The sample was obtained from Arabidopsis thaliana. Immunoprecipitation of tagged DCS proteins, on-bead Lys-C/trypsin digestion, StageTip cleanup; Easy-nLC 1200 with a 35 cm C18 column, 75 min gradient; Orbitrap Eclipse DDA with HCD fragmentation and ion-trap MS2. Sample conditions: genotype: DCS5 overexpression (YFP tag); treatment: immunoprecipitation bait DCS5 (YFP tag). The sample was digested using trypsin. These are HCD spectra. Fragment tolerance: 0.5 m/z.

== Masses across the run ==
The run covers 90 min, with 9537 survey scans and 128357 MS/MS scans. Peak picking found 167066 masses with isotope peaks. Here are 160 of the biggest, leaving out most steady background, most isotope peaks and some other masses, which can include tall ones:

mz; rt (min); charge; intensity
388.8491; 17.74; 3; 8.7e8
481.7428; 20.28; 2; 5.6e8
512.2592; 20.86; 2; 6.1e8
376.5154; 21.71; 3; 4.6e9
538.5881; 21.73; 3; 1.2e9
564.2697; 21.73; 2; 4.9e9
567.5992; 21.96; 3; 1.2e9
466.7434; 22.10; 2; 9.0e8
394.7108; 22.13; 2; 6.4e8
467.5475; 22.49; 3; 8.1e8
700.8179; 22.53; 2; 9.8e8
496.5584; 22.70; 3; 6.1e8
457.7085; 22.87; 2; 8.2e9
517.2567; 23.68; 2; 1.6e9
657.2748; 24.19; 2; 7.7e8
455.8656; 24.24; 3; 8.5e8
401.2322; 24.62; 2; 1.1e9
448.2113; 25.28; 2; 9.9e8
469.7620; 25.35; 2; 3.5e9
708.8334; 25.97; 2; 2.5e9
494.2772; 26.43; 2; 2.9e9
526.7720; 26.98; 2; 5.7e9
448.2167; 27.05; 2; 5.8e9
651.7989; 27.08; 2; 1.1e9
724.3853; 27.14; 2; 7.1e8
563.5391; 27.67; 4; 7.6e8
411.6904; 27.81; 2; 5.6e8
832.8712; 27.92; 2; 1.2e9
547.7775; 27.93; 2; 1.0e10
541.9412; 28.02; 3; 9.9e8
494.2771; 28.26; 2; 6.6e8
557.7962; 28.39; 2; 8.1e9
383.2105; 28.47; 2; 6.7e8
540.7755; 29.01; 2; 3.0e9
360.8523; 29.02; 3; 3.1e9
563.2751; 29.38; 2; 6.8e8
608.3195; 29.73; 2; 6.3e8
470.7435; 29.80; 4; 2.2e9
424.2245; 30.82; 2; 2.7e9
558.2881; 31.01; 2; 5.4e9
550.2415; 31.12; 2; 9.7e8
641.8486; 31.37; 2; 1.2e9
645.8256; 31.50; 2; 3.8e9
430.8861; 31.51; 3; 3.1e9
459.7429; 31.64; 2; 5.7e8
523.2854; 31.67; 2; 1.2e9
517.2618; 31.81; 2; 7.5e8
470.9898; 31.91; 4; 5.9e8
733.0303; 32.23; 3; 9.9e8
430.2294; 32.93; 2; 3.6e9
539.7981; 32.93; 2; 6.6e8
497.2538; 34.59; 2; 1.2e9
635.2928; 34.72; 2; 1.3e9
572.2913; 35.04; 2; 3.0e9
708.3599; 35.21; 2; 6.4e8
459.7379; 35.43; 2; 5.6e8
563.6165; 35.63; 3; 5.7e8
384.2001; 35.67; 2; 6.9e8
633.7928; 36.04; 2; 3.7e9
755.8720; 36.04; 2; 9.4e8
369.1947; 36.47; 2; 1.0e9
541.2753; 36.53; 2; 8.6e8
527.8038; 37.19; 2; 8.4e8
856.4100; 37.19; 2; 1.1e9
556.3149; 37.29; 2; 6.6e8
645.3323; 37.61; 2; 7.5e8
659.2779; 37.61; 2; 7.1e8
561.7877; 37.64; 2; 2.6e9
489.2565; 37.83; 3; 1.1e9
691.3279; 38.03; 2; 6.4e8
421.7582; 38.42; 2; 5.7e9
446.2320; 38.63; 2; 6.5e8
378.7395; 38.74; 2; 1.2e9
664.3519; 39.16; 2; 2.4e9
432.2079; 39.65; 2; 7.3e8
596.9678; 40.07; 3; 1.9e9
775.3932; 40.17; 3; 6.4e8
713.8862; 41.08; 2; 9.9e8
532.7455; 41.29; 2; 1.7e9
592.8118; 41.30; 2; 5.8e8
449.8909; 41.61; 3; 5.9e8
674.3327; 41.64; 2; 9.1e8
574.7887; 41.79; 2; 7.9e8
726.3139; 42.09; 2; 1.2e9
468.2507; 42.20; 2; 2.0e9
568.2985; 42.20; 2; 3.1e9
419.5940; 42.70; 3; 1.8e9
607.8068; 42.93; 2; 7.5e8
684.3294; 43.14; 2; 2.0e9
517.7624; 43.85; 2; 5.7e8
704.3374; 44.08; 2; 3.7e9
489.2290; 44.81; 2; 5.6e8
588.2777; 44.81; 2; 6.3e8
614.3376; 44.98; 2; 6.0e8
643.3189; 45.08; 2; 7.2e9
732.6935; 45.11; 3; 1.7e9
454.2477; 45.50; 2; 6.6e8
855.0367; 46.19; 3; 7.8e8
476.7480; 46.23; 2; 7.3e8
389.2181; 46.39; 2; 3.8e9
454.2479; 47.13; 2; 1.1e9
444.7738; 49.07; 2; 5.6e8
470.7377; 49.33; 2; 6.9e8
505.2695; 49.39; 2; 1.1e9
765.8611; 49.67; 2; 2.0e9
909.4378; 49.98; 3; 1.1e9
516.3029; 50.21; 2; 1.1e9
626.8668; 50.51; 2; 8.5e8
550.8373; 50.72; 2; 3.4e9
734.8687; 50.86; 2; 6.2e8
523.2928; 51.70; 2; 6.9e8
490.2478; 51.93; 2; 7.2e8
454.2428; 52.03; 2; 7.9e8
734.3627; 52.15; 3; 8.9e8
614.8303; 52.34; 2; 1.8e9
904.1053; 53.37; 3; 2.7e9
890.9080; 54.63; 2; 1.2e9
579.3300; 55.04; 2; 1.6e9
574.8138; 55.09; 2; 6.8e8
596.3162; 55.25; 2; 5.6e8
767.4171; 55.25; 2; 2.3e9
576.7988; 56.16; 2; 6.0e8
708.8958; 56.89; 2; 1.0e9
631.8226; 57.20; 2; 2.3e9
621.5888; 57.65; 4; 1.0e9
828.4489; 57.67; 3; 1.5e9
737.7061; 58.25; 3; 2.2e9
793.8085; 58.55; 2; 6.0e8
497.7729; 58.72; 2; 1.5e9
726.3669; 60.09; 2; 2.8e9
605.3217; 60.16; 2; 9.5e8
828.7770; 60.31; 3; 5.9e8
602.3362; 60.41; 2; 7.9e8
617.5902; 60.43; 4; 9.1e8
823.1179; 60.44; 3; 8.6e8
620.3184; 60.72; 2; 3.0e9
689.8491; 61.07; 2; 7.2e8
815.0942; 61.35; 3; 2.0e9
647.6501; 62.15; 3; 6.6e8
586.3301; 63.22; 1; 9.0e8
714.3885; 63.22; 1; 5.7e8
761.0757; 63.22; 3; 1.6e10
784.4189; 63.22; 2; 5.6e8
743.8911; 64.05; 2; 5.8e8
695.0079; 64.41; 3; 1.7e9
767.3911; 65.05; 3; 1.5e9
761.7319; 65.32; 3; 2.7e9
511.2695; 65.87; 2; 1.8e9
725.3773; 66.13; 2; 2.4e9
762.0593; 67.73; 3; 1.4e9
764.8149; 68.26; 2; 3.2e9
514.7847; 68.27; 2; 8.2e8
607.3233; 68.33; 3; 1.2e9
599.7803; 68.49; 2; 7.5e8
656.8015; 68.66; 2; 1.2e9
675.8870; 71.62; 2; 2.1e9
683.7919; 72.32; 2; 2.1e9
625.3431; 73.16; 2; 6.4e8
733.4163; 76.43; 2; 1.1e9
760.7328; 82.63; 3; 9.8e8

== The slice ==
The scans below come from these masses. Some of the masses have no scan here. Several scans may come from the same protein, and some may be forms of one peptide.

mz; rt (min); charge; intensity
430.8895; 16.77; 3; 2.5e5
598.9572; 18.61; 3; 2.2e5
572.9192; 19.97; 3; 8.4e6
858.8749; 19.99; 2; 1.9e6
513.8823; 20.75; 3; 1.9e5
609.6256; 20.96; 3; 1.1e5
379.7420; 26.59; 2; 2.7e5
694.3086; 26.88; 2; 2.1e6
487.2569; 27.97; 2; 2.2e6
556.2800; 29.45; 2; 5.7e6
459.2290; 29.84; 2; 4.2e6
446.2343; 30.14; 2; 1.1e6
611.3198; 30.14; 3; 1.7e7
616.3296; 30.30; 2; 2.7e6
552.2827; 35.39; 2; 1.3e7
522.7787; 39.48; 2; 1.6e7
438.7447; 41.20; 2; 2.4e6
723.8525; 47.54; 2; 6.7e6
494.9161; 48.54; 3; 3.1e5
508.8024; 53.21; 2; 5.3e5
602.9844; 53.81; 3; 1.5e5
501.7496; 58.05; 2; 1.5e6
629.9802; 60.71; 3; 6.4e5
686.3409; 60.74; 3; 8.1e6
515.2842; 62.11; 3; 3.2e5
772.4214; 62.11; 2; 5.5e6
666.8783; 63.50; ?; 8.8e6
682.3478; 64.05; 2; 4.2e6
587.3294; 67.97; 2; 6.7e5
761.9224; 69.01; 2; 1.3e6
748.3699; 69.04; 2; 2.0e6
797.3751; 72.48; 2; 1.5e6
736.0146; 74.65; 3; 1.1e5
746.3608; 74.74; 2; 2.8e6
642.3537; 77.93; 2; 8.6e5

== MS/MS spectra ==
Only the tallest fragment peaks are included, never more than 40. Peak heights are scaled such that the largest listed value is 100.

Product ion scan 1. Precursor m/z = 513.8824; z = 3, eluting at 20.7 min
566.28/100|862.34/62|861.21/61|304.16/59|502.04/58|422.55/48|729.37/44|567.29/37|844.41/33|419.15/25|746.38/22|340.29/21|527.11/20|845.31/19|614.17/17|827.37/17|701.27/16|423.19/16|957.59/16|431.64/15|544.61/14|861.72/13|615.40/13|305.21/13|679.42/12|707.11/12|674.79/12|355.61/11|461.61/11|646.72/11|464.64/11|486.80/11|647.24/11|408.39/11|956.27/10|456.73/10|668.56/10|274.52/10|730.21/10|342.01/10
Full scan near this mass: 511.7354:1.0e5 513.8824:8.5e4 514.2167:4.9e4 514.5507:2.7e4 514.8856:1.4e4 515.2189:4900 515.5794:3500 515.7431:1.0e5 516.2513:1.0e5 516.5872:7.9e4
Peptide call: QSRGDSDDIM[+15.9949]DER (confidence 99%)
Marked peaks: y4 at 566.28, b8 at 861.21, y2 at 304.16, y4+i at 567.29, y3 at 419.15, b7 at 746.38, y5(2+) at 340.29, b8(2+) at 431.64, y5 at 679.42

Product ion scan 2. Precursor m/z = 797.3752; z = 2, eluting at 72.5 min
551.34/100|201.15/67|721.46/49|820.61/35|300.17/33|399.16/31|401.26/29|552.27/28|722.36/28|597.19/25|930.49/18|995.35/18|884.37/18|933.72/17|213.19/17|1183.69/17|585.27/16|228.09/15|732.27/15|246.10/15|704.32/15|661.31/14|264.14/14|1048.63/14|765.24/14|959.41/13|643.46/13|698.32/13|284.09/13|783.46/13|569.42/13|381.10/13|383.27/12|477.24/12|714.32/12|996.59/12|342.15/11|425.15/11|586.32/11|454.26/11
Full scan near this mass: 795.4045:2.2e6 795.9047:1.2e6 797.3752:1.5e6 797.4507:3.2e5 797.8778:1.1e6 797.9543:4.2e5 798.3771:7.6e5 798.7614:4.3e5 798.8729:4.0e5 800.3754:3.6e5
Peptide call: SLVTPTPEGDWFSTG (confidence 99%)
Marked peaks: b2 at 201.15, b3 at 300.17, b4 at 401.26, y5 at 597.19, y9 at 995.35, b11 at 1183.69, y3-18 at 246.10, y3 at 264.14, b4-18 at 383.27

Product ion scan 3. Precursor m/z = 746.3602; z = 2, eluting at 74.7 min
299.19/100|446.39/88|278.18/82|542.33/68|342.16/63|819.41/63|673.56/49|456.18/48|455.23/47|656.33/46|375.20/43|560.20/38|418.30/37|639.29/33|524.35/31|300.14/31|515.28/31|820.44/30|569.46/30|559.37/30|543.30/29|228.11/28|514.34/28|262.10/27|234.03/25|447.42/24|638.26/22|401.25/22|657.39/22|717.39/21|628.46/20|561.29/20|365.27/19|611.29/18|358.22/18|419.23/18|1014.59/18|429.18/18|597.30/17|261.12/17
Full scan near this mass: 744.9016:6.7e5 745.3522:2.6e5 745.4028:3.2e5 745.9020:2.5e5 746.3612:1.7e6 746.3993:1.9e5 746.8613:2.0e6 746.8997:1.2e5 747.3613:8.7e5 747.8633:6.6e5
Peptide call: ALNFINPDELSMQ (confidence 99%)
Marked peaks: b3 at 299.19, b4 at 446.39, y2 at 278.18, b5-17 at 542.33, y7 at 819.41, b6 at 673.56, a4 at 418.30, y7+i at 820.44, b5 at 559.37, b5-17+i at 543.30, b4+i at 447.42, y3 at 365.27, b9 at 1014.59, b4-17 at 429.18, y2-17 at 261.12

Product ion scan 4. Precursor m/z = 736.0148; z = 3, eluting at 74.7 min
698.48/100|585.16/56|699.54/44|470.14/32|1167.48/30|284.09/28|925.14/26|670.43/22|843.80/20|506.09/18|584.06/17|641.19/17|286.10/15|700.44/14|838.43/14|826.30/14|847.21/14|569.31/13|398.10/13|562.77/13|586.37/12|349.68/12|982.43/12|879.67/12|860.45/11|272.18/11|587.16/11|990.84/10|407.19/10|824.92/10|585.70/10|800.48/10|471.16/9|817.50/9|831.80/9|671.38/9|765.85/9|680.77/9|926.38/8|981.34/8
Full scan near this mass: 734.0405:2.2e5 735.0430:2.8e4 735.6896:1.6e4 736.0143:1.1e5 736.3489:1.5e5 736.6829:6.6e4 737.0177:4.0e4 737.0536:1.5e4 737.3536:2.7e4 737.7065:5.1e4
Peptide call: RDPSEIPWADLGADYVVESS (confidence 90%)
Marked peaks: b6 at 698.48, b5 at 585.16, b6+i at 699.54, b10 at 1167.48, b15(2+) at 843.80, b11(2+) at 641.19, b7(2+) at 398.10, b6(2+) at 349.68, b2 at 272.18, b8 at 981.34

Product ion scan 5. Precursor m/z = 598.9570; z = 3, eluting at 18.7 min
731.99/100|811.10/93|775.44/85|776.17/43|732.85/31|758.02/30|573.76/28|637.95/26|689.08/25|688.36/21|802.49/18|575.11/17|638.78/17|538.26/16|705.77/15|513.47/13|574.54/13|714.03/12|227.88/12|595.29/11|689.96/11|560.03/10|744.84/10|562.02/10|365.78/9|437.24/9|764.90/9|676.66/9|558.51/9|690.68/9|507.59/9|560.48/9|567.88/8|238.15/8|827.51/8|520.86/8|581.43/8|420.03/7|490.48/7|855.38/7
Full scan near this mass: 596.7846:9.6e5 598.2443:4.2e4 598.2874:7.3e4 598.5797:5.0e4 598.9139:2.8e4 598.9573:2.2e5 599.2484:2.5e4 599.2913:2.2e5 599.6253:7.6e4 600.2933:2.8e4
Peptide call: SSASSTQATTTQRPSER (confidence 99%)
Marked peaks: y13(2+) at 731.99, y15(2+) or b16(2+) at 811.10, y14(2+) at 775.44, y10(2+) at 573.76, y11(2+) at 637.95, y12(2+) at 688.36, y9(2+) at 538.26, y7(2+) at 437.24, b5 at 420.03, y7-18 at 855.38

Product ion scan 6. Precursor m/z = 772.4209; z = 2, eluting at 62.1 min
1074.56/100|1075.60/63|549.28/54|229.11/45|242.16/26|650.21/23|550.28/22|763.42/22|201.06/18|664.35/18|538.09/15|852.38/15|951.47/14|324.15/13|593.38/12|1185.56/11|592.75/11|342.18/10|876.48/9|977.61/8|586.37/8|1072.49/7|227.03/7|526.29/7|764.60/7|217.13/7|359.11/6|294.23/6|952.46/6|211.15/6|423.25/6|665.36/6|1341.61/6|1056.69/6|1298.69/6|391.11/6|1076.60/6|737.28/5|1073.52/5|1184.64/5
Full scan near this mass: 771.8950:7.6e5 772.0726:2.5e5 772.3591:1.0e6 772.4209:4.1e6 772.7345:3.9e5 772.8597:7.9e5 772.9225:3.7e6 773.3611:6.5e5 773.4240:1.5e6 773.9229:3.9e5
Peptide call: EVIQPTIVDPASFK (confidence 99%)
Marked peaks: y10 at 1074.56, y10+i at 1075.60, y5 at 549.28, b2 at 229.11, b6-18 at 650.21, a2 at 201.06, y6 at 664.35, y10(2+) at 538.09, b3-18 at 324.15, y11-17 at 1185.56, y11-18(2+) at 592.75, b3 at 342.18, y8 at 876.48, y9 at 977.61, y2 at 294.23, b2-18 at 211.15, y6+i at 665.36, y10-18 at 1056.69, y12-17 at 1298.69, y11-18 at 1184.64

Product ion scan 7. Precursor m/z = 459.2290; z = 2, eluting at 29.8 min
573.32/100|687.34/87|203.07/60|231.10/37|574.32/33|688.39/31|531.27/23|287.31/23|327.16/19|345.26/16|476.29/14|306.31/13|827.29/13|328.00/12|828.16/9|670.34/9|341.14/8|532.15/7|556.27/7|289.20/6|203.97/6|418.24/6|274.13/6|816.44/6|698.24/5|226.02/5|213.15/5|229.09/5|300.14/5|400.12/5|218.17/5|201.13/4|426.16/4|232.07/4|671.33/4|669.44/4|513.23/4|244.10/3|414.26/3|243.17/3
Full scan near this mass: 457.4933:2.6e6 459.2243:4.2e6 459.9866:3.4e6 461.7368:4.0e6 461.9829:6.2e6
Peptide call: TENPMAVR (confidence 99%)
Marked peaks: y5 at 573.32, y6 at 687.34, a2 at 203.07, b2 at 231.10, y5+i at 574.32, y6+i at 688.39, y5(2+) at 287.31, b3-18 at 327.16, y3 or b3 at 345.26, y4 at 476.29, y6-17 at 670.34, y2 at 274.13, y7 at 816.44, b2-18 at 213.15, y6-17+i at 671.33, y6-18 at 669.44, a4 at 414.26

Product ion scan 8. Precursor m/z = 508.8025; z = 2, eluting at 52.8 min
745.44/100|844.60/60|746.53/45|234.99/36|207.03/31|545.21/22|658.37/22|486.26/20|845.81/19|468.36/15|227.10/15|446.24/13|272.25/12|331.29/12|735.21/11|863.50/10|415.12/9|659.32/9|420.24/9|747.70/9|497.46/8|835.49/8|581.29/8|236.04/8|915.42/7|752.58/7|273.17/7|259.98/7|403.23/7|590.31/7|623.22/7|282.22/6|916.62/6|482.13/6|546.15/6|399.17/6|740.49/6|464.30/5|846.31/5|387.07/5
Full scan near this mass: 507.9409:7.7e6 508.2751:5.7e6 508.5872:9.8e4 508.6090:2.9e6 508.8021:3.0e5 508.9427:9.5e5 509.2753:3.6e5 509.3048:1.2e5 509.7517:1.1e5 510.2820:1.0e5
Peptide call: TAVSIVDAIK (confidence 99%)
Marked peaks: y7 at 745.44, y8 at 844.60, y7+i at 746.53, y5 at 545.21, y6 at 658.37, y4 at 446.24, b3 at 272.25, y3 at 331.29, y6+i at 659.32, y9 at 915.42, y5+i at 546.15

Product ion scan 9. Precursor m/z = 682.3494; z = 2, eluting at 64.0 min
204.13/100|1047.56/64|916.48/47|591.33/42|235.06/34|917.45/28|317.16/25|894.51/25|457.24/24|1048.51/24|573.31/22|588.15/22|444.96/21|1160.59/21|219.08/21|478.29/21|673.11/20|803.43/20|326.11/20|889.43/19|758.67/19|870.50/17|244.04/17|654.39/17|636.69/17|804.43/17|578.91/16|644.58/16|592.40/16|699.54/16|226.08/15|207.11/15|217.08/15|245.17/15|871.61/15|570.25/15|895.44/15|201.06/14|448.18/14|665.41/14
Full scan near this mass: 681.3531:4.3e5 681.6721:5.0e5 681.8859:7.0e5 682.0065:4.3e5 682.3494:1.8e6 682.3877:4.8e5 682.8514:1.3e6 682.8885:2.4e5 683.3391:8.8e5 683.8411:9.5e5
Peptide call: YADKLPDIMLGQ (confidence 99%)
Marked peaks: y2 at 204.13, b9 at 1047.56, b8 at 916.48, b5 at 591.33, b2 at 235.06, b8+i at 917.45, y3 at 317.16, b9+i at 1048.51, b5-18 at 573.31, b10 at 1160.59, b4 at 478.29, b7 at 803.43, b5+i at 592.40, a2 at 207.11, b2-18 at 217.08, y4 at 448.18

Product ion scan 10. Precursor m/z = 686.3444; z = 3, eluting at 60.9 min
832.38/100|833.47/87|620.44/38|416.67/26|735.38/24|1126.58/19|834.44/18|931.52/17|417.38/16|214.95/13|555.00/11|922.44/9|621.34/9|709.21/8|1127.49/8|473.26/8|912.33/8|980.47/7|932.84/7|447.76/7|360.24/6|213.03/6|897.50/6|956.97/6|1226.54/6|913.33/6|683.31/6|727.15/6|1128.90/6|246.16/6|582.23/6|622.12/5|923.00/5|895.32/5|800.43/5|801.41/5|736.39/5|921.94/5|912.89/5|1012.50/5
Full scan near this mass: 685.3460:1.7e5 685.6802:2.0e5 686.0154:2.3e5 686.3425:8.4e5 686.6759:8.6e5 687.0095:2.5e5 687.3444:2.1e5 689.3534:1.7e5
Peptide call: TIWGNHSTTQVPDFLNAR (confidence 99%)
Marked peaks: y7 at 832.38, y5 at 620.44, y7(2+) at 416.67, y6 at 735.38, b10 at 1126.58, y8 at 931.52, b2 at 214.95, b10-18(2+) at 555.00, y16(2+) at 922.44, y5+i at 621.34, b6 at 709.21, b10+i at 1127.49, y4 at 473.26, b9-18 at 980.47, y3 at 360.24, b8 at 897.50, y2 at 246.16, y14(2+) at 800.43, y6+i at 736.39

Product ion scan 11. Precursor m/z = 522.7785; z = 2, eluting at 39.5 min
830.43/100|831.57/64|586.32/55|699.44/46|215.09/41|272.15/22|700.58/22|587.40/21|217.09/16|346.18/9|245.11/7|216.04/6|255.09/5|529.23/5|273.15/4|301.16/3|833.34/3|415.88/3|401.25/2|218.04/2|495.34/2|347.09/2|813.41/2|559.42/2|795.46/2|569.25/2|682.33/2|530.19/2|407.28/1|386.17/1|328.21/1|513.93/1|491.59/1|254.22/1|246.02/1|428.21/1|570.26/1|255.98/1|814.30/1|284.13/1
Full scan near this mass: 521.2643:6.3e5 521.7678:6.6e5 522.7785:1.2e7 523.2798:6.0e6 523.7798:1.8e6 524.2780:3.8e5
Peptide call: [+42.0106]-ATMISNLPR (confidence 99%)
Marked peaks: y7 at 830.43, y7+i at 831.57, y5 at 586.32, y6 at 699.44, b2 at 215.09, y2 at 272.15, y6+i at 700.58, y5+i at 587.40, b3 at 346.18, y2-17 at 255.09, b5-17 at 529.23, y7(2+) at 415.88, b5-17+i at 530.19

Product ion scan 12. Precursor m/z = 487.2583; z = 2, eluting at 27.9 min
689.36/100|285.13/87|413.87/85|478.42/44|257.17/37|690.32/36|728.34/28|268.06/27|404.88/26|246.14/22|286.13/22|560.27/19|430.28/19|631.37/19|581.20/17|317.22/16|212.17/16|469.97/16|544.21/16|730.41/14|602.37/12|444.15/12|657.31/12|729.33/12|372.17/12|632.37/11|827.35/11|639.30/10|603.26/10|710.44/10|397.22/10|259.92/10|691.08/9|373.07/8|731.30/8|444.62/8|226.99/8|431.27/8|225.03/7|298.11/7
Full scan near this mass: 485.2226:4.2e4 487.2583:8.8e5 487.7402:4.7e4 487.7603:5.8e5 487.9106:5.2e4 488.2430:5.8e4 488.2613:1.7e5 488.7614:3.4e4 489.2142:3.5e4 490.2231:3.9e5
Peptide call: FHSGDIAVK (confidence 95%)
Marked peaks: y7 at 689.36, b2 at 285.13, y8(2+) at 413.87, parent-18(2+) at 478.42, a2 at 257.17, y7+i at 690.32, b7 at 728.34, y2 at 246.14, y4 at 430.28, y3 at 317.22, b5 at 544.21, y6 at 602.37, b6 at 657.31, b7+i at 729.33, b3 at 372.17, b8 at 827.35, b6-18 at 639.30

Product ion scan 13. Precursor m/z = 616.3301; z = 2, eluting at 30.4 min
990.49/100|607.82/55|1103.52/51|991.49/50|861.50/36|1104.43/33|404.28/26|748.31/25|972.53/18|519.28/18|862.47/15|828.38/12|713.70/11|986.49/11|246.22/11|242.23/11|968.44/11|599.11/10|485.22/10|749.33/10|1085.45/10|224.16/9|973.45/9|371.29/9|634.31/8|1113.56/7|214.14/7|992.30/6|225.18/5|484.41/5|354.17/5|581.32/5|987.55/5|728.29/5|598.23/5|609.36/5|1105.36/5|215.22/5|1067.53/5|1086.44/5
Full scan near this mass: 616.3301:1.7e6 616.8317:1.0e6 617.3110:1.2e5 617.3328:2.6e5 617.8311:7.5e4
Peptide call: KIELNDDGTVK (confidence 99%)
Marked peaks: y9 at 990.49, parent-18(2+) at 607.82, y10 at 1103.52, y9+i at 991.49, y8 at 861.50, y10+i at 1104.43, y4 at 404.28, y7 at 748.31, y9-18 at 972.53, y5 at 519.28, y8+i at 862.47, b7 at 828.38, b9 at 986.49, y2 at 246.22, b2 at 242.23, b9-18 at 968.44, y7+i at 749.33, b10 at 1085.45, b2-18 at 224.16, b3 at 371.29, y6 at 634.31, a2 at 214.14, b4 at 484.41, b3-17 at 354.17, b5-17 at 581.32, b9+i at 987.55, b5 at 598.23, b10-18 at 1067.53, b10+i at 1086.44

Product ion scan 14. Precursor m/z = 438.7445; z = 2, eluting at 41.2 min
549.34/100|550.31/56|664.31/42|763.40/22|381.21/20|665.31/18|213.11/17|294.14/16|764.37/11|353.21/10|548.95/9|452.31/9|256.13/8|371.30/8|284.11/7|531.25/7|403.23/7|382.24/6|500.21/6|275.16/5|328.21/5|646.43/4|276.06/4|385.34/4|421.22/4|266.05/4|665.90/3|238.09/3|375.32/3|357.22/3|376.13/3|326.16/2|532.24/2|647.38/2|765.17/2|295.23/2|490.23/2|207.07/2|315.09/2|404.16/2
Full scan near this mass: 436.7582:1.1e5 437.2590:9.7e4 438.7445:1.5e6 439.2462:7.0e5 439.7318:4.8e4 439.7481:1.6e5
Compared with scan 6, this peptide measures about 667.35 Da lighter. The peaks in common include that scan's y2, y5 and y6.
Peptide call: IVDPASFK (confidence 99%)
Marked peaks: y5 at 549.34, y6 at 664.31, y7 at 763.40, y3 at 381.21, y6+i at 665.31, b2 at 213.11, y2 at 294.14, y7+i at 764.37, y4 at 452.31, y5-18 at 531.25, y5(2+) at 275.16, b3 at 328.21

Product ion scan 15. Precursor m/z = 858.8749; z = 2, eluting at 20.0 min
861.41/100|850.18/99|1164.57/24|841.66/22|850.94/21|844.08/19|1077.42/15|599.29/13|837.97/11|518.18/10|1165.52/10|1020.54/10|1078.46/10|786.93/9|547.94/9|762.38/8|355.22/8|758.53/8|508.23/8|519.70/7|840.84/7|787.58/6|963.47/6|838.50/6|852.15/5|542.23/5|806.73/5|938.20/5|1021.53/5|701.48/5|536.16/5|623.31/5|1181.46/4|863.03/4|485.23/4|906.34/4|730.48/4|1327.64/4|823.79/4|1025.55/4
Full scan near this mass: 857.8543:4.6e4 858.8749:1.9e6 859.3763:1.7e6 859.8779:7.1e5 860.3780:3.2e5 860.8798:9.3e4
Peptide call: SGGGGGYSGGGGSYGGGGGRR (confidence 90%)
Marked peaks: parent-18(2+) at 850.18, y14-17 at 1164.57, y13-17 at 1077.42, y7-17 at 599.29, b7-18 at 518.18, y14-17+i at 1165.52, y12-17 at 1020.54, y13-17+i at 1078.46, y19(2+) at 786.93, y13(2+) at 547.94, y8-17 at 762.38, b6-18 at 355.22, y18(2+) at 758.53, a7 at 508.23, y11-17 at 963.47, y6-17 at 542.23, b13 at 938.20, y12-17+i at 1021.53, y16(2+) at 701.48, b7 at 536.16, b8 at 623.31, y14 at 1181.46, y5-17 at 485.23, y10-17 at 906.34, y15-17 at 1327.64

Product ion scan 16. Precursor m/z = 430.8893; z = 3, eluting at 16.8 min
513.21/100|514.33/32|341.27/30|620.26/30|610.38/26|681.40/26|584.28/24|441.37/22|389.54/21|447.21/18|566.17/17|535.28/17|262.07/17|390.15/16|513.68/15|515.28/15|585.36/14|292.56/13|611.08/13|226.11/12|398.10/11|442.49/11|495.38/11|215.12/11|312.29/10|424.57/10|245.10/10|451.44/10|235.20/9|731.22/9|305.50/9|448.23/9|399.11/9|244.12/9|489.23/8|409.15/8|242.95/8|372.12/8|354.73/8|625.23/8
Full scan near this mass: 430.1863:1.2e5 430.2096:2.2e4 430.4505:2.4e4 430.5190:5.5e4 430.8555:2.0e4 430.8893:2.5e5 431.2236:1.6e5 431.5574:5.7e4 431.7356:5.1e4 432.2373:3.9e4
Peptide call: ALRGDPPHGQDK (confidence 99%)
Marked peaks: b5 at 513.21, b3 or y6(2+) at 341.27, b6 or y11(2+) at 610.38, y6 at 681.40, y5 at 584.28, y4 or y8(2+) at 447.21, y2 at 262.07, y3 at 390.15, b4 at 398.10, y2-17 at 245.10, b9(2+) at 451.44, y2-18 at 244.12, y3-18 at 372.12

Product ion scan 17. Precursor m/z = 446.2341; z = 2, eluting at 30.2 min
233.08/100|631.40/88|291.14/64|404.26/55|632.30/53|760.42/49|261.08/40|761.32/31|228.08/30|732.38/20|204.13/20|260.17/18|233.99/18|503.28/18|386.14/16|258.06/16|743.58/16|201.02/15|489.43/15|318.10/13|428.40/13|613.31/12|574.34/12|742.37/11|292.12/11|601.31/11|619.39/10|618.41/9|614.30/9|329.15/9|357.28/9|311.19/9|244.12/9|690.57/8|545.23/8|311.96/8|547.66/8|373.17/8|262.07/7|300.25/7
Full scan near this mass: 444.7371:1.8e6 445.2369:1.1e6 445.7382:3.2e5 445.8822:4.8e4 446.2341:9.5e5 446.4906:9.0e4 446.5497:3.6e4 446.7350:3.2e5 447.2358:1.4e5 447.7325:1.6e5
Peptide call: MEGAVLSGK (confidence 99%)
Marked peaks: a2 at 233.08, y7 at 631.40, y3 at 291.14, y4 at 404.26, y8 at 760.42, b2 at 261.08, y8+i at 761.32, y2 at 204.13, y5 at 503.28, b3 at 318.10, y6 at 574.34, y8-18 at 742.37, b6 at 601.31, b3-18 at 300.25

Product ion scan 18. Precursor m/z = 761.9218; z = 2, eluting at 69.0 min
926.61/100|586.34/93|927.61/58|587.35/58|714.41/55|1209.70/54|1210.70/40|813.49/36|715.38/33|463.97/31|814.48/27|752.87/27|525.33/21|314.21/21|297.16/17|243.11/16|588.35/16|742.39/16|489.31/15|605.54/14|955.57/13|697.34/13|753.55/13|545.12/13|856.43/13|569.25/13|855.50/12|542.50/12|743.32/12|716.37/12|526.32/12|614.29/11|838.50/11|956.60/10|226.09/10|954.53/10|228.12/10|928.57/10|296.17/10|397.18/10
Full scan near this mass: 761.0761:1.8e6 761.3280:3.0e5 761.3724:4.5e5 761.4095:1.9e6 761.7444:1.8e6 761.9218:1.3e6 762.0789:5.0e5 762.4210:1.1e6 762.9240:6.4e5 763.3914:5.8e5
Peptide call: QNAPSVPPFLSLPR (confidence 30%)
Marked peaks: y8 at 926.61, y8+i at 927.61, y6-18 at 714.41, y11 at 1209.70, y11+i at 1210.70, y6-18+i at 715.38, y8(2+) at 463.97, parent-18(2+) at 752.87, b3 at 314.21, b3-17 at 297.16, b2 at 243.11, y11(2+) at 605.54, a6 at 569.25, b2-17 at 226.09, b3-18 at 296.17

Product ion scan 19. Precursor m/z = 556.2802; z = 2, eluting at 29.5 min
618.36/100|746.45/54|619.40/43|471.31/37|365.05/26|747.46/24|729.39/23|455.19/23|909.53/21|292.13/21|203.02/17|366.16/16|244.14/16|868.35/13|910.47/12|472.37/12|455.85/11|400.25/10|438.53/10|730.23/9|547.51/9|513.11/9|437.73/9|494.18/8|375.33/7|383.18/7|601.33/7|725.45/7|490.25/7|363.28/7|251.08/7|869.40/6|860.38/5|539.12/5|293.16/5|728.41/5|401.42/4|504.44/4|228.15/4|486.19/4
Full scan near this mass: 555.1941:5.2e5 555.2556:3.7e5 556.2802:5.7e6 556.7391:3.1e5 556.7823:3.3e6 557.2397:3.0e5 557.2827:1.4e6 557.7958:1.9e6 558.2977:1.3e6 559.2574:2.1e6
Peptide call: SDYQFARPK (confidence 99%)
Marked peaks: y5 at 618.36, y6 at 746.45, y5+i at 619.40, y4 at 471.31, y6+i at 747.46, y6-17 at 729.39, y7(2+) at 455.19, y7 at 909.53, b2 at 203.02, b3 at 366.16, y2 at 244.14, b7 at 868.35, y7+i at 910.47, y4+i at 472.37, y3 at 400.25, y6-17+i at 730.23, parent-18(2+) at 547.51, b4 at 494.18, y3-17 at 383.18, y5-17 at 601.33, b7+i at 869.40, y6-18 at 728.41

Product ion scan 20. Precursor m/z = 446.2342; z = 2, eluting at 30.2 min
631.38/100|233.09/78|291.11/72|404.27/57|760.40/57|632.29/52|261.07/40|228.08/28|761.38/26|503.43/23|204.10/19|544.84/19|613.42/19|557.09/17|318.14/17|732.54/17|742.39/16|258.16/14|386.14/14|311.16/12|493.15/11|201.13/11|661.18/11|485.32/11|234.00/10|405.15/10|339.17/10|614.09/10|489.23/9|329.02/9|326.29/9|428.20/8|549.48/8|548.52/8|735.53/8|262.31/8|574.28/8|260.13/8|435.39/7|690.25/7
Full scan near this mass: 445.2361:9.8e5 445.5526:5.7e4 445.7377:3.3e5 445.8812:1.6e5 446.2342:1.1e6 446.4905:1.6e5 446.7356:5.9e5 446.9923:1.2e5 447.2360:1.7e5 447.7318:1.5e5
The same precursor as scan 17 and at about the same time. The peaks in common include scan 17's b3, y2, y3, y4, y5, y6, y7 and y8.
Peptide call: MEGAVLSGK (confidence 99%)
Marked peaks: y7 at 631.38, a2 at 233.09, y3 at 291.11, y4 at 404.27, y8 at 760.40, y7+i at 632.29, b2 at 261.07, y8+i at 761.38, y5 at 503.43, y2 at 204.10, b3 at 318.14, y8-18 at 742.39, y5-18 at 485.32, y4+i at 405.15, y6 at 574.28

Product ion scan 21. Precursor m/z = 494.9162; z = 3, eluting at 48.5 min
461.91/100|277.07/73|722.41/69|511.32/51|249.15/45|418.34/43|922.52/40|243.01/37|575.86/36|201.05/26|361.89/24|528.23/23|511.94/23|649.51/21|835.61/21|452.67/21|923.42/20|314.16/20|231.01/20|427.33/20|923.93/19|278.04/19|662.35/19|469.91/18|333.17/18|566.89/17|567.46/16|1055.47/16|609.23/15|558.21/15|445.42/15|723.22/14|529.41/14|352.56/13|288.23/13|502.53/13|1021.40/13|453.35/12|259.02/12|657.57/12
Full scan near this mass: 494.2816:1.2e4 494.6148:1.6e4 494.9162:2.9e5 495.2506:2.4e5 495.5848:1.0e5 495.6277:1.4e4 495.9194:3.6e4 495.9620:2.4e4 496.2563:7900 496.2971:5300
Peptide call: GQFEVSLGHTIASH (confidence 99%)
Marked peaks: y9(2+) at 461.91, y7 at 722.41, y10(2+) at 511.32, y8(2+) at 418.34, y9 at 922.52, y2 at 243.01, y11(2+) at 575.86, y7(2+) at 361.89, y5 at 528.23, y12(2+) at 649.51, y8 at 835.61, y9+i at 923.42, y3 at 314.16, y4 at 427.33, b3 at 333.17, y11-18(2+) at 566.89, y7+i at 723.22, y10-18(2+) at 502.53, y10 at 1021.40

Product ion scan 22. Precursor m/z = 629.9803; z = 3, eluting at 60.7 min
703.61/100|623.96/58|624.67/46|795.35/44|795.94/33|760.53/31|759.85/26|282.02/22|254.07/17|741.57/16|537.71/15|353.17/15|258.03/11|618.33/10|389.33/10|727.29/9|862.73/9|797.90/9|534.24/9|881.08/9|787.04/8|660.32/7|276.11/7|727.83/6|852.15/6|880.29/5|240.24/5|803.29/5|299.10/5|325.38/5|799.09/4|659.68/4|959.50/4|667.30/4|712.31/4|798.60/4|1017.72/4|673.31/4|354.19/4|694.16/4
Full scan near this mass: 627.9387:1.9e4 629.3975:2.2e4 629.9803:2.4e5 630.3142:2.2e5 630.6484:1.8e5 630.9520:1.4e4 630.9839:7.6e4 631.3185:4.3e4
Peptide call: QGIALSDEDRMPWLEK (confidence 99%)
Marked peaks: y11(2+) at 703.61, parent-18(3+) at 623.96, y13(2+) at 795.35, y12(2+) at 759.85, b3-17 at 282.02, b13-18(2+) at 741.57, y8(2+) at 537.71, b4-17 or y8-18(3+) at 353.17, y2-18 at 258.03, y3 at 389.33, b14-18(2+) at 797.90, b10-18(2+) at 534.24, y2 at 276.11, y14(2+) at 852.15, y6 at 803.29, b3 at 299.10, y10(2+) at 659.68, y7 at 959.50, b7-18 at 667.30

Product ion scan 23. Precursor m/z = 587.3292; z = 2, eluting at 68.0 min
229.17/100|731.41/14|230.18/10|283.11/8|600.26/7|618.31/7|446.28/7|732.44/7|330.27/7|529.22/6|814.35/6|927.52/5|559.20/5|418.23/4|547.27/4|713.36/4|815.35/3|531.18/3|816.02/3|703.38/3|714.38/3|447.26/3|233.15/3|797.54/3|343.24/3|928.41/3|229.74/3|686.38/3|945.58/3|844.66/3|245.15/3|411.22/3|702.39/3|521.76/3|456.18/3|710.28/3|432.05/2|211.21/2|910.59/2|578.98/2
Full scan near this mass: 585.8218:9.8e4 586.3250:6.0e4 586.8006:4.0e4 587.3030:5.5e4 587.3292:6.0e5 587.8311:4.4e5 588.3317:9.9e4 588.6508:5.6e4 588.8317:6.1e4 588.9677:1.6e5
Peptide call: IPANYTALTPL (confidence 99%)
Marked peaks: y2 at 229.17, b7 at 731.41, b7+i at 732.44, y3 at 330.27, b9-18 at 927.52, b5 at 559.20, b7-18 at 713.36, b8 at 844.66

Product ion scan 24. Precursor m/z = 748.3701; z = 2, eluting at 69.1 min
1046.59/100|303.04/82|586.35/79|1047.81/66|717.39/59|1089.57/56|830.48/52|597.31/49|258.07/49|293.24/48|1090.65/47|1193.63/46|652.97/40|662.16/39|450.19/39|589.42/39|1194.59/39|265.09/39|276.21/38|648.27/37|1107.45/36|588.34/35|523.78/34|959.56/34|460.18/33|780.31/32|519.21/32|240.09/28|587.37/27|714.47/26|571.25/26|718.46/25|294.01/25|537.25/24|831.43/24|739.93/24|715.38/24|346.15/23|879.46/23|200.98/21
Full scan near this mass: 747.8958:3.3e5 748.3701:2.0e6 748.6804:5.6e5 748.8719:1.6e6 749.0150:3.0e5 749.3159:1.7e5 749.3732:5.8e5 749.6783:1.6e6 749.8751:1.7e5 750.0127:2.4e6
Peptide call: [+42.0106]-MEFSELKEAIEK (confidence 99%)
Marked peaks: y9 at 1046.59, b2 at 303.04, y6 at 717.39, y7 at 830.48, y10(2+) at 597.31, y10 at 1193.63, y11(2+) at 662.16, b3 at 450.19, y5 at 589.42, y10+i at 1194.59, y2 at 276.21, b5-18 at 648.27, b9 at 1107.45, y9(2+) at 523.78, y8 at 959.56, y4 at 460.18, b4-18 at 519.21, y5-18 at 571.25, y6+i at 718.46, b4 at 537.25, y7+i at 831.43, a7 at 879.46

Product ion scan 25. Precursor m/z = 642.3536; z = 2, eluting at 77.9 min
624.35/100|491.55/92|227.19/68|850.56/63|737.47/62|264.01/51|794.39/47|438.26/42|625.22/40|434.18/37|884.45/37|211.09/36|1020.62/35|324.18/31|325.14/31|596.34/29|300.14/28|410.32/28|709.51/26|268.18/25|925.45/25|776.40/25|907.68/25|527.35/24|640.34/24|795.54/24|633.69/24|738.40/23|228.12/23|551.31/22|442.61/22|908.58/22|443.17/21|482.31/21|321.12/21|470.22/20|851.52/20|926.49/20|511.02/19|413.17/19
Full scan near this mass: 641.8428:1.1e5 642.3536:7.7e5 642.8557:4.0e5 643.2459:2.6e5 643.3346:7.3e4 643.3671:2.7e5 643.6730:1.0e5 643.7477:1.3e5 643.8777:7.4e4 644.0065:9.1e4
Peptide call: ILPIGGLGEIGMN (confidence 99%)
Marked peaks: b2 at 227.19, b9 at 850.56, y2 at 264.01, y4 at 434.18, b11 at 1020.62, b3 at 324.18, b6 at 551.31, y3 at 321.12, b9+i at 851.52

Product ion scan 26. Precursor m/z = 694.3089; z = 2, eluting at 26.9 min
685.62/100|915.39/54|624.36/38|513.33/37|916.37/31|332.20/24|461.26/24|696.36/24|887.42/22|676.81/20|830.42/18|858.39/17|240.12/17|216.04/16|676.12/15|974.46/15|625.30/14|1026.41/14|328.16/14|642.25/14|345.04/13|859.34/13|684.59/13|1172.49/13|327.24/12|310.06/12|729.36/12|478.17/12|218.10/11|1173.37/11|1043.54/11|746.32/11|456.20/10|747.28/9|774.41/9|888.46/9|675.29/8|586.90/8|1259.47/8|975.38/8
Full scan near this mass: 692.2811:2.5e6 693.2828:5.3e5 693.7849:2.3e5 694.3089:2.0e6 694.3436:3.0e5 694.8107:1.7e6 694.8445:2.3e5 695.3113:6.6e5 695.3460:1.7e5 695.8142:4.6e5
Peptide call: QSEQGYAYENAK (confidence 99%)
Marked peaks: parent-18(2+) at 685.62, y8 at 915.39, y5 at 624.36, y8+i at 916.37, y3 at 332.20, y4 at 461.26, y7 at 858.39, b2 at 216.04, y5+i at 625.30, y9-17 at 1026.41, b3-17 at 328.16, b3 at 345.04, y10 at 1172.49, b3-18 at 327.24, y2 at 218.10, y10+i at 1173.37, y9 at 1043.54, b7-18 at 746.32, b4-17 at 456.20, b6-18 at 675.29, y10(2+) at 586.90, y11 at 1259.47

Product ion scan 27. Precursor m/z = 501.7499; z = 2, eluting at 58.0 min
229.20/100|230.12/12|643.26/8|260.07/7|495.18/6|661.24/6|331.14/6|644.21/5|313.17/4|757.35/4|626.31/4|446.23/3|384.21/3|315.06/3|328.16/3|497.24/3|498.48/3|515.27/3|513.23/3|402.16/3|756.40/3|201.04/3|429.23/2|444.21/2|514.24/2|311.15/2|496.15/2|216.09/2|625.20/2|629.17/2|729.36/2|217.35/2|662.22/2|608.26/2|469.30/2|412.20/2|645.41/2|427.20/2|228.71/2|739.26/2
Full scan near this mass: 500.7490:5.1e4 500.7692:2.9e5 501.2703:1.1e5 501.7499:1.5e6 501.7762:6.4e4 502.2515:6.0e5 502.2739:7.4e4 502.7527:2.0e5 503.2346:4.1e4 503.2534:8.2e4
Peptide call: MQADNTLPL (confidence 99%)
Marked peaks: y2 at 229.20, b6-18 at 643.26, b2 at 260.07, b6 at 661.24, b3 at 331.14, b3-18 at 313.17, b7-17 at 757.35, b4 at 446.23, b7-18 at 756.40, b4-17 at 429.23, b6+i at 662.22

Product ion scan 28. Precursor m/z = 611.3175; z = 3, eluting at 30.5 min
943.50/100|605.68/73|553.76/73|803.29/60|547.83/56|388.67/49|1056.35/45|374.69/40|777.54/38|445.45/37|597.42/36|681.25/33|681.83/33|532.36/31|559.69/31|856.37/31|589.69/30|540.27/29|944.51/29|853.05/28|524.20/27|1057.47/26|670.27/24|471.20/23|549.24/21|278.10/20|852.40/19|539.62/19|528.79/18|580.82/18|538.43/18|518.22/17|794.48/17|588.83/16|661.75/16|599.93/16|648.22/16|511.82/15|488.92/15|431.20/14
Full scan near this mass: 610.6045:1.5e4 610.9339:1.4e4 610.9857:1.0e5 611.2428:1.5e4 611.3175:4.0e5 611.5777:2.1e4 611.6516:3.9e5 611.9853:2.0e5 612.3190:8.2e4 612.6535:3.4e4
Peptide call: KVKDPAHLSADGTYAMK (confidence 99%)
Marked peaks: y9 at 943.50, y15(2+) at 803.29, b7(2+) at 388.67, y10 at 1056.35, b8(2+) at 445.45, y11(2+) at 597.42, y13(2+) at 681.25, y8 at 856.37, a5 at 540.27, y9+i at 944.51, b10(2+) at 524.20, y10+i at 1057.47, y6 at 670.27, b4 at 471.20, y2 at 278.10, y16(2+) at 852.40, y10(2+) at 528.79, b9(2+) at 488.92

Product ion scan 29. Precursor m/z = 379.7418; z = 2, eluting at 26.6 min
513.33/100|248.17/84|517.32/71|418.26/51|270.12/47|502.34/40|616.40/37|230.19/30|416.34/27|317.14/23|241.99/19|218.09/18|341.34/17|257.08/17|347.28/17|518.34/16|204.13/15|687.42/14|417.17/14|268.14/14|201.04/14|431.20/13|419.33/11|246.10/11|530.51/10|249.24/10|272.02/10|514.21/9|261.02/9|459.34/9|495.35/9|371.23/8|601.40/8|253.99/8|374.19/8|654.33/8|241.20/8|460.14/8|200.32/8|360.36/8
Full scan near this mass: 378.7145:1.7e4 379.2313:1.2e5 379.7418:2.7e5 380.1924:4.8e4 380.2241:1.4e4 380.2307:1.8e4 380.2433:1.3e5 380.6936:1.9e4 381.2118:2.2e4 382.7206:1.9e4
Peptide call: AAVVAVTK (confidence 99%)
Marked peaks: y2 at 248.17, y5 at 517.32, y4 at 418.26, y6 at 616.40, y2-18 at 230.19, b4 at 341.34, y3 at 347.28, y5+i at 518.34, y7 at 687.42, y4+i at 419.33

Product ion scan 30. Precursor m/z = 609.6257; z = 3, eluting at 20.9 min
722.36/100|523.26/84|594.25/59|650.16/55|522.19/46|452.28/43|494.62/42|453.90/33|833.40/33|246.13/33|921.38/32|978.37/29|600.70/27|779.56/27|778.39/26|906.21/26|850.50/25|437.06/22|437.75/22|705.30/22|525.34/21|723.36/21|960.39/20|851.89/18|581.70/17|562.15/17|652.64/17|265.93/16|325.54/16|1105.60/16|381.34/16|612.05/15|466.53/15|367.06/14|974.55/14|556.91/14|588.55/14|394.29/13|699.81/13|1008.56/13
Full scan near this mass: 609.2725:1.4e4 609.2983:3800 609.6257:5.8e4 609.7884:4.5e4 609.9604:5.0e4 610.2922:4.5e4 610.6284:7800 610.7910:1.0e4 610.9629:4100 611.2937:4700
Peptide call: HQQQQQQAQQAAGGYR (confidence 99%)
Marked peaks: y7 at 722.36, y5 at 523.26, y6 at 594.25, b5 at 650.16, b4 at 522.19, y4 at 452.28, b7(2+) at 453.90, y9 at 921.38, b6 at 778.39, b7 at 906.21, y8 at 850.50, y7-17 at 705.30, y10(2+) at 525.34, y7+i at 723.36, b11(2+) at 652.64, b2 at 265.93, b5(2+) at 325.54, b9 at 1105.60, b3 at 394.29

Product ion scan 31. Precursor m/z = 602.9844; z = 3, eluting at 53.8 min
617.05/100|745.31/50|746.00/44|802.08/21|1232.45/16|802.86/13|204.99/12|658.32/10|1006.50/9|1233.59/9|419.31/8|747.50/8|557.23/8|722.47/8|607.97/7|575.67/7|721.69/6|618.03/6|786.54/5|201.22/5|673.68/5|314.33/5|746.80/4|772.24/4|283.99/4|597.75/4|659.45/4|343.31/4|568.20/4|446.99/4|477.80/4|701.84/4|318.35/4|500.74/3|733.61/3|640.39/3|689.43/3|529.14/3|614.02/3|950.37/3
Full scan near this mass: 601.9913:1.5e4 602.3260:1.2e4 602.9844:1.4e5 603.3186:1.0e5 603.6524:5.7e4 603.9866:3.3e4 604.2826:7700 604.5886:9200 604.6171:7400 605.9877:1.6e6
Peptide call: GFISGLPEGYKTPVGER (confidence 99%)
Marked peaks: y11(2+) at 617.05, y14(2+) at 745.31, y15(2+) at 802.08, y11 at 1232.45, b2 at 204.99, y6 at 658.32, y9 at 1006.50, y11+i at 1233.59, y11-18(2+) at 607.97, y7 at 786.54, y6+i at 659.45, y10(2+) at 568.20, y13(2+) at 701.84, b3 at 318.35, y6-18 at 640.39

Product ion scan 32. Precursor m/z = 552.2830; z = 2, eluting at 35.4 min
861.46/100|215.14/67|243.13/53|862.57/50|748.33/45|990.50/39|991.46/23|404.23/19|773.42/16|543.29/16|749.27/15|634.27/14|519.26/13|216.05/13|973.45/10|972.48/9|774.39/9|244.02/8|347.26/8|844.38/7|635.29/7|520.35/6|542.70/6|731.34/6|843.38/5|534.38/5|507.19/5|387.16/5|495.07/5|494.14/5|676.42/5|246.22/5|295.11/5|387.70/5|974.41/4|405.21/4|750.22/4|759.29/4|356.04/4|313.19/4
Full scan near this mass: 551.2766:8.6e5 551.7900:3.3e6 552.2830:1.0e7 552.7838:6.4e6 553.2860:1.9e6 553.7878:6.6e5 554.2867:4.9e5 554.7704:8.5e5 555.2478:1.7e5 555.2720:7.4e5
Relative to scan 13, this peptide measures about 128.09 Da lighter. Recurring here: that scan's y2, y4, y5, y6, y7, y8 and y9. Moved by the same mass: scan 13's b3 to 243.13 (b2 here).
Peptide call: IELNDDGTVK (confidence 99%)
Marked peaks: y8 at 861.46, a2 at 215.14, b2 at 243.13, y8+i at 862.57, y7 at 748.33, y9 at 990.50, y9+i at 991.46, y4 at 404.23, parent-18(2+) at 543.29, y7+i at 749.27, y6 at 634.27, y5 at 519.26, y9-17 at 973.45, y9-18 at 972.48, y3 at 347.26, y8-17 at 844.38, y6+i at 635.29, y5+i at 520.35, y7-17 at 731.34, y8-18 at 843.38, y4-17 at 387.16, y2 at 246.22, y9-17+i at 974.41, y4+i at 405.21

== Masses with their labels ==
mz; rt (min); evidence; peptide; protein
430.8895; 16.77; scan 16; ALRGDPPHGQDK; MTHFR1 (or a close relative)
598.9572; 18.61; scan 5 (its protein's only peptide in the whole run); SSASSTQATTTQRPSER; Mitogen-activated protein kinase (A0A7G2F3G2) (rests on one peptide)
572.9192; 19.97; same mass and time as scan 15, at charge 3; SGGGGGYSGGGGSYGGGGGRR; RBG7
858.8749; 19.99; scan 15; SGGGGGYSGGGGSYGGGGGRR; RBG7
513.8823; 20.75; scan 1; QSRGDSDDIM[+15.9949]DER; TWD40-2
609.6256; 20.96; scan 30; HQQQQQQAQQAAGGYR; At1g29350/F15D2_27 (Q8W0Z3)
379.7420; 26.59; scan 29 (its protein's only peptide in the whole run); AAVVAVTK; DAPB3 (rests on one peptide)
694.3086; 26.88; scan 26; QSEQGYAYENAK; At1g29350/F15D2_27 (Q8W0Z3)
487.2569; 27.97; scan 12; FHSGDIAVK; AAE7 (or a close relative)
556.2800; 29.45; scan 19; SDYQFARPK; MTHFR1
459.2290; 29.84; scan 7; TENPMAVR; RNJ
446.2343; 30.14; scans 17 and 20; MEGAVLSGK; PDS
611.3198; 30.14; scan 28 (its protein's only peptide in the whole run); KVKDPAHLSADGTYAMK; non-specific serine/threonine protein kinase (A0A178UQ32) (rests on one peptide)
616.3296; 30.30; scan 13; KIELNDDGTVK; PDS
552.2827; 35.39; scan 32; IELNDDGTVK; PDS
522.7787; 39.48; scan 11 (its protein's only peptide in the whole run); [+42.0106]-ATMISNLPR; At5g41510 (or a close relative) (rests on one peptide)
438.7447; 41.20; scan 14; IVDPASFK; MTHFR1
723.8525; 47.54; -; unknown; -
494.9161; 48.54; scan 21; GQFEVSLGHTIASH; NODGS
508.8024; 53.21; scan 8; TAVSIVDAIK; At5g58330
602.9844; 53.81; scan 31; GFISGLPEGYKTPVGER; ABCB19
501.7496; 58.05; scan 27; MQADNTLPL; DTC
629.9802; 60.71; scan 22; QGIALSDEDRMPWLEK; At2g16790
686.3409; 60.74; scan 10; TIWGNHSTTQVPDFLNAR; At5g58330
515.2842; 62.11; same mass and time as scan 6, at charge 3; EVIQPTIVDPASFK; MTHFR1
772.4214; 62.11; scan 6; EVIQPTIVDPASFK; MTHFR1
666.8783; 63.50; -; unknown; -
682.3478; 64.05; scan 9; YADKLPDIMLGQ; ARA1
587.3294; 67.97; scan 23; IPANYTALTPL; AAE7
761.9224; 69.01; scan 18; QNAPSVPPFLSLPR (only a guess); TWD40-2, if the peptide is right
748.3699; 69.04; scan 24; [+42.0106]-MEFSELKEAIEK; NODGS
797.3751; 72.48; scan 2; SLVTPTPEGDWFSTG; At5g58330
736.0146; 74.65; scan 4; RDPSEIPWADLGADYVVESS; GAPCP1
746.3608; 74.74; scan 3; ALNFINPDELSMQ; PDS
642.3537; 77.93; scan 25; ILPIGGLGEIGMN; RNJ

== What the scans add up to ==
- Scans 2, 8 and 10: 3 peptides of Malate dehydrogenase [NADP], chloroplastic (At5g58330, Q8H1E2). These scans cover residues 277-294 and 337-361 of its 443 residues.
- Scans 3, 13, 17, 20 and 32: 4 peptides of 15-cis-phytoene desaturase, chloroplastic/chromoplastic (PDS, Q07356). These scans cover residues 268-280, 332-342 and 529-537 of its 566 residues.
- Scans 6, 14, 16 and 19: 4 peptides of Methylenetetrahydrofolate reductase (NADH) 1 (MTHFR1, Q9SE60). These scans cover residues 109-120, 366-374 and 524-537 of its 592 residues. 1 of the peptides could also come from a close relative.
- Scans 7 and 25: 2 peptides of Ribonuclease J (RNJ, Q84W56). These scans cover residues 112-124 and 663-670 of its 911 residues.
- Scans 12 and 23: 2 peptides of Acetate/butyrate--CoA ligase AAE7, peroxisomal (AAE7, Q8VZF1). These scans cover residues 15-25 and 434-442 of its 569 residues. 1 of the peptides could also come from a close relative.
- Scans 21 and 24: 2 peptides of Nodulin/glutamine synthase-like protein (NODGS, F4J9A0). These scans cover residues 1-12 and 603-616 of its 852 residues.
- Scans 26 and 30: 2 peptides of At1g29350/F15D2_27 (Q8W0Z3). These scans cover residues 464-475 and 760-775 of its 832 residues.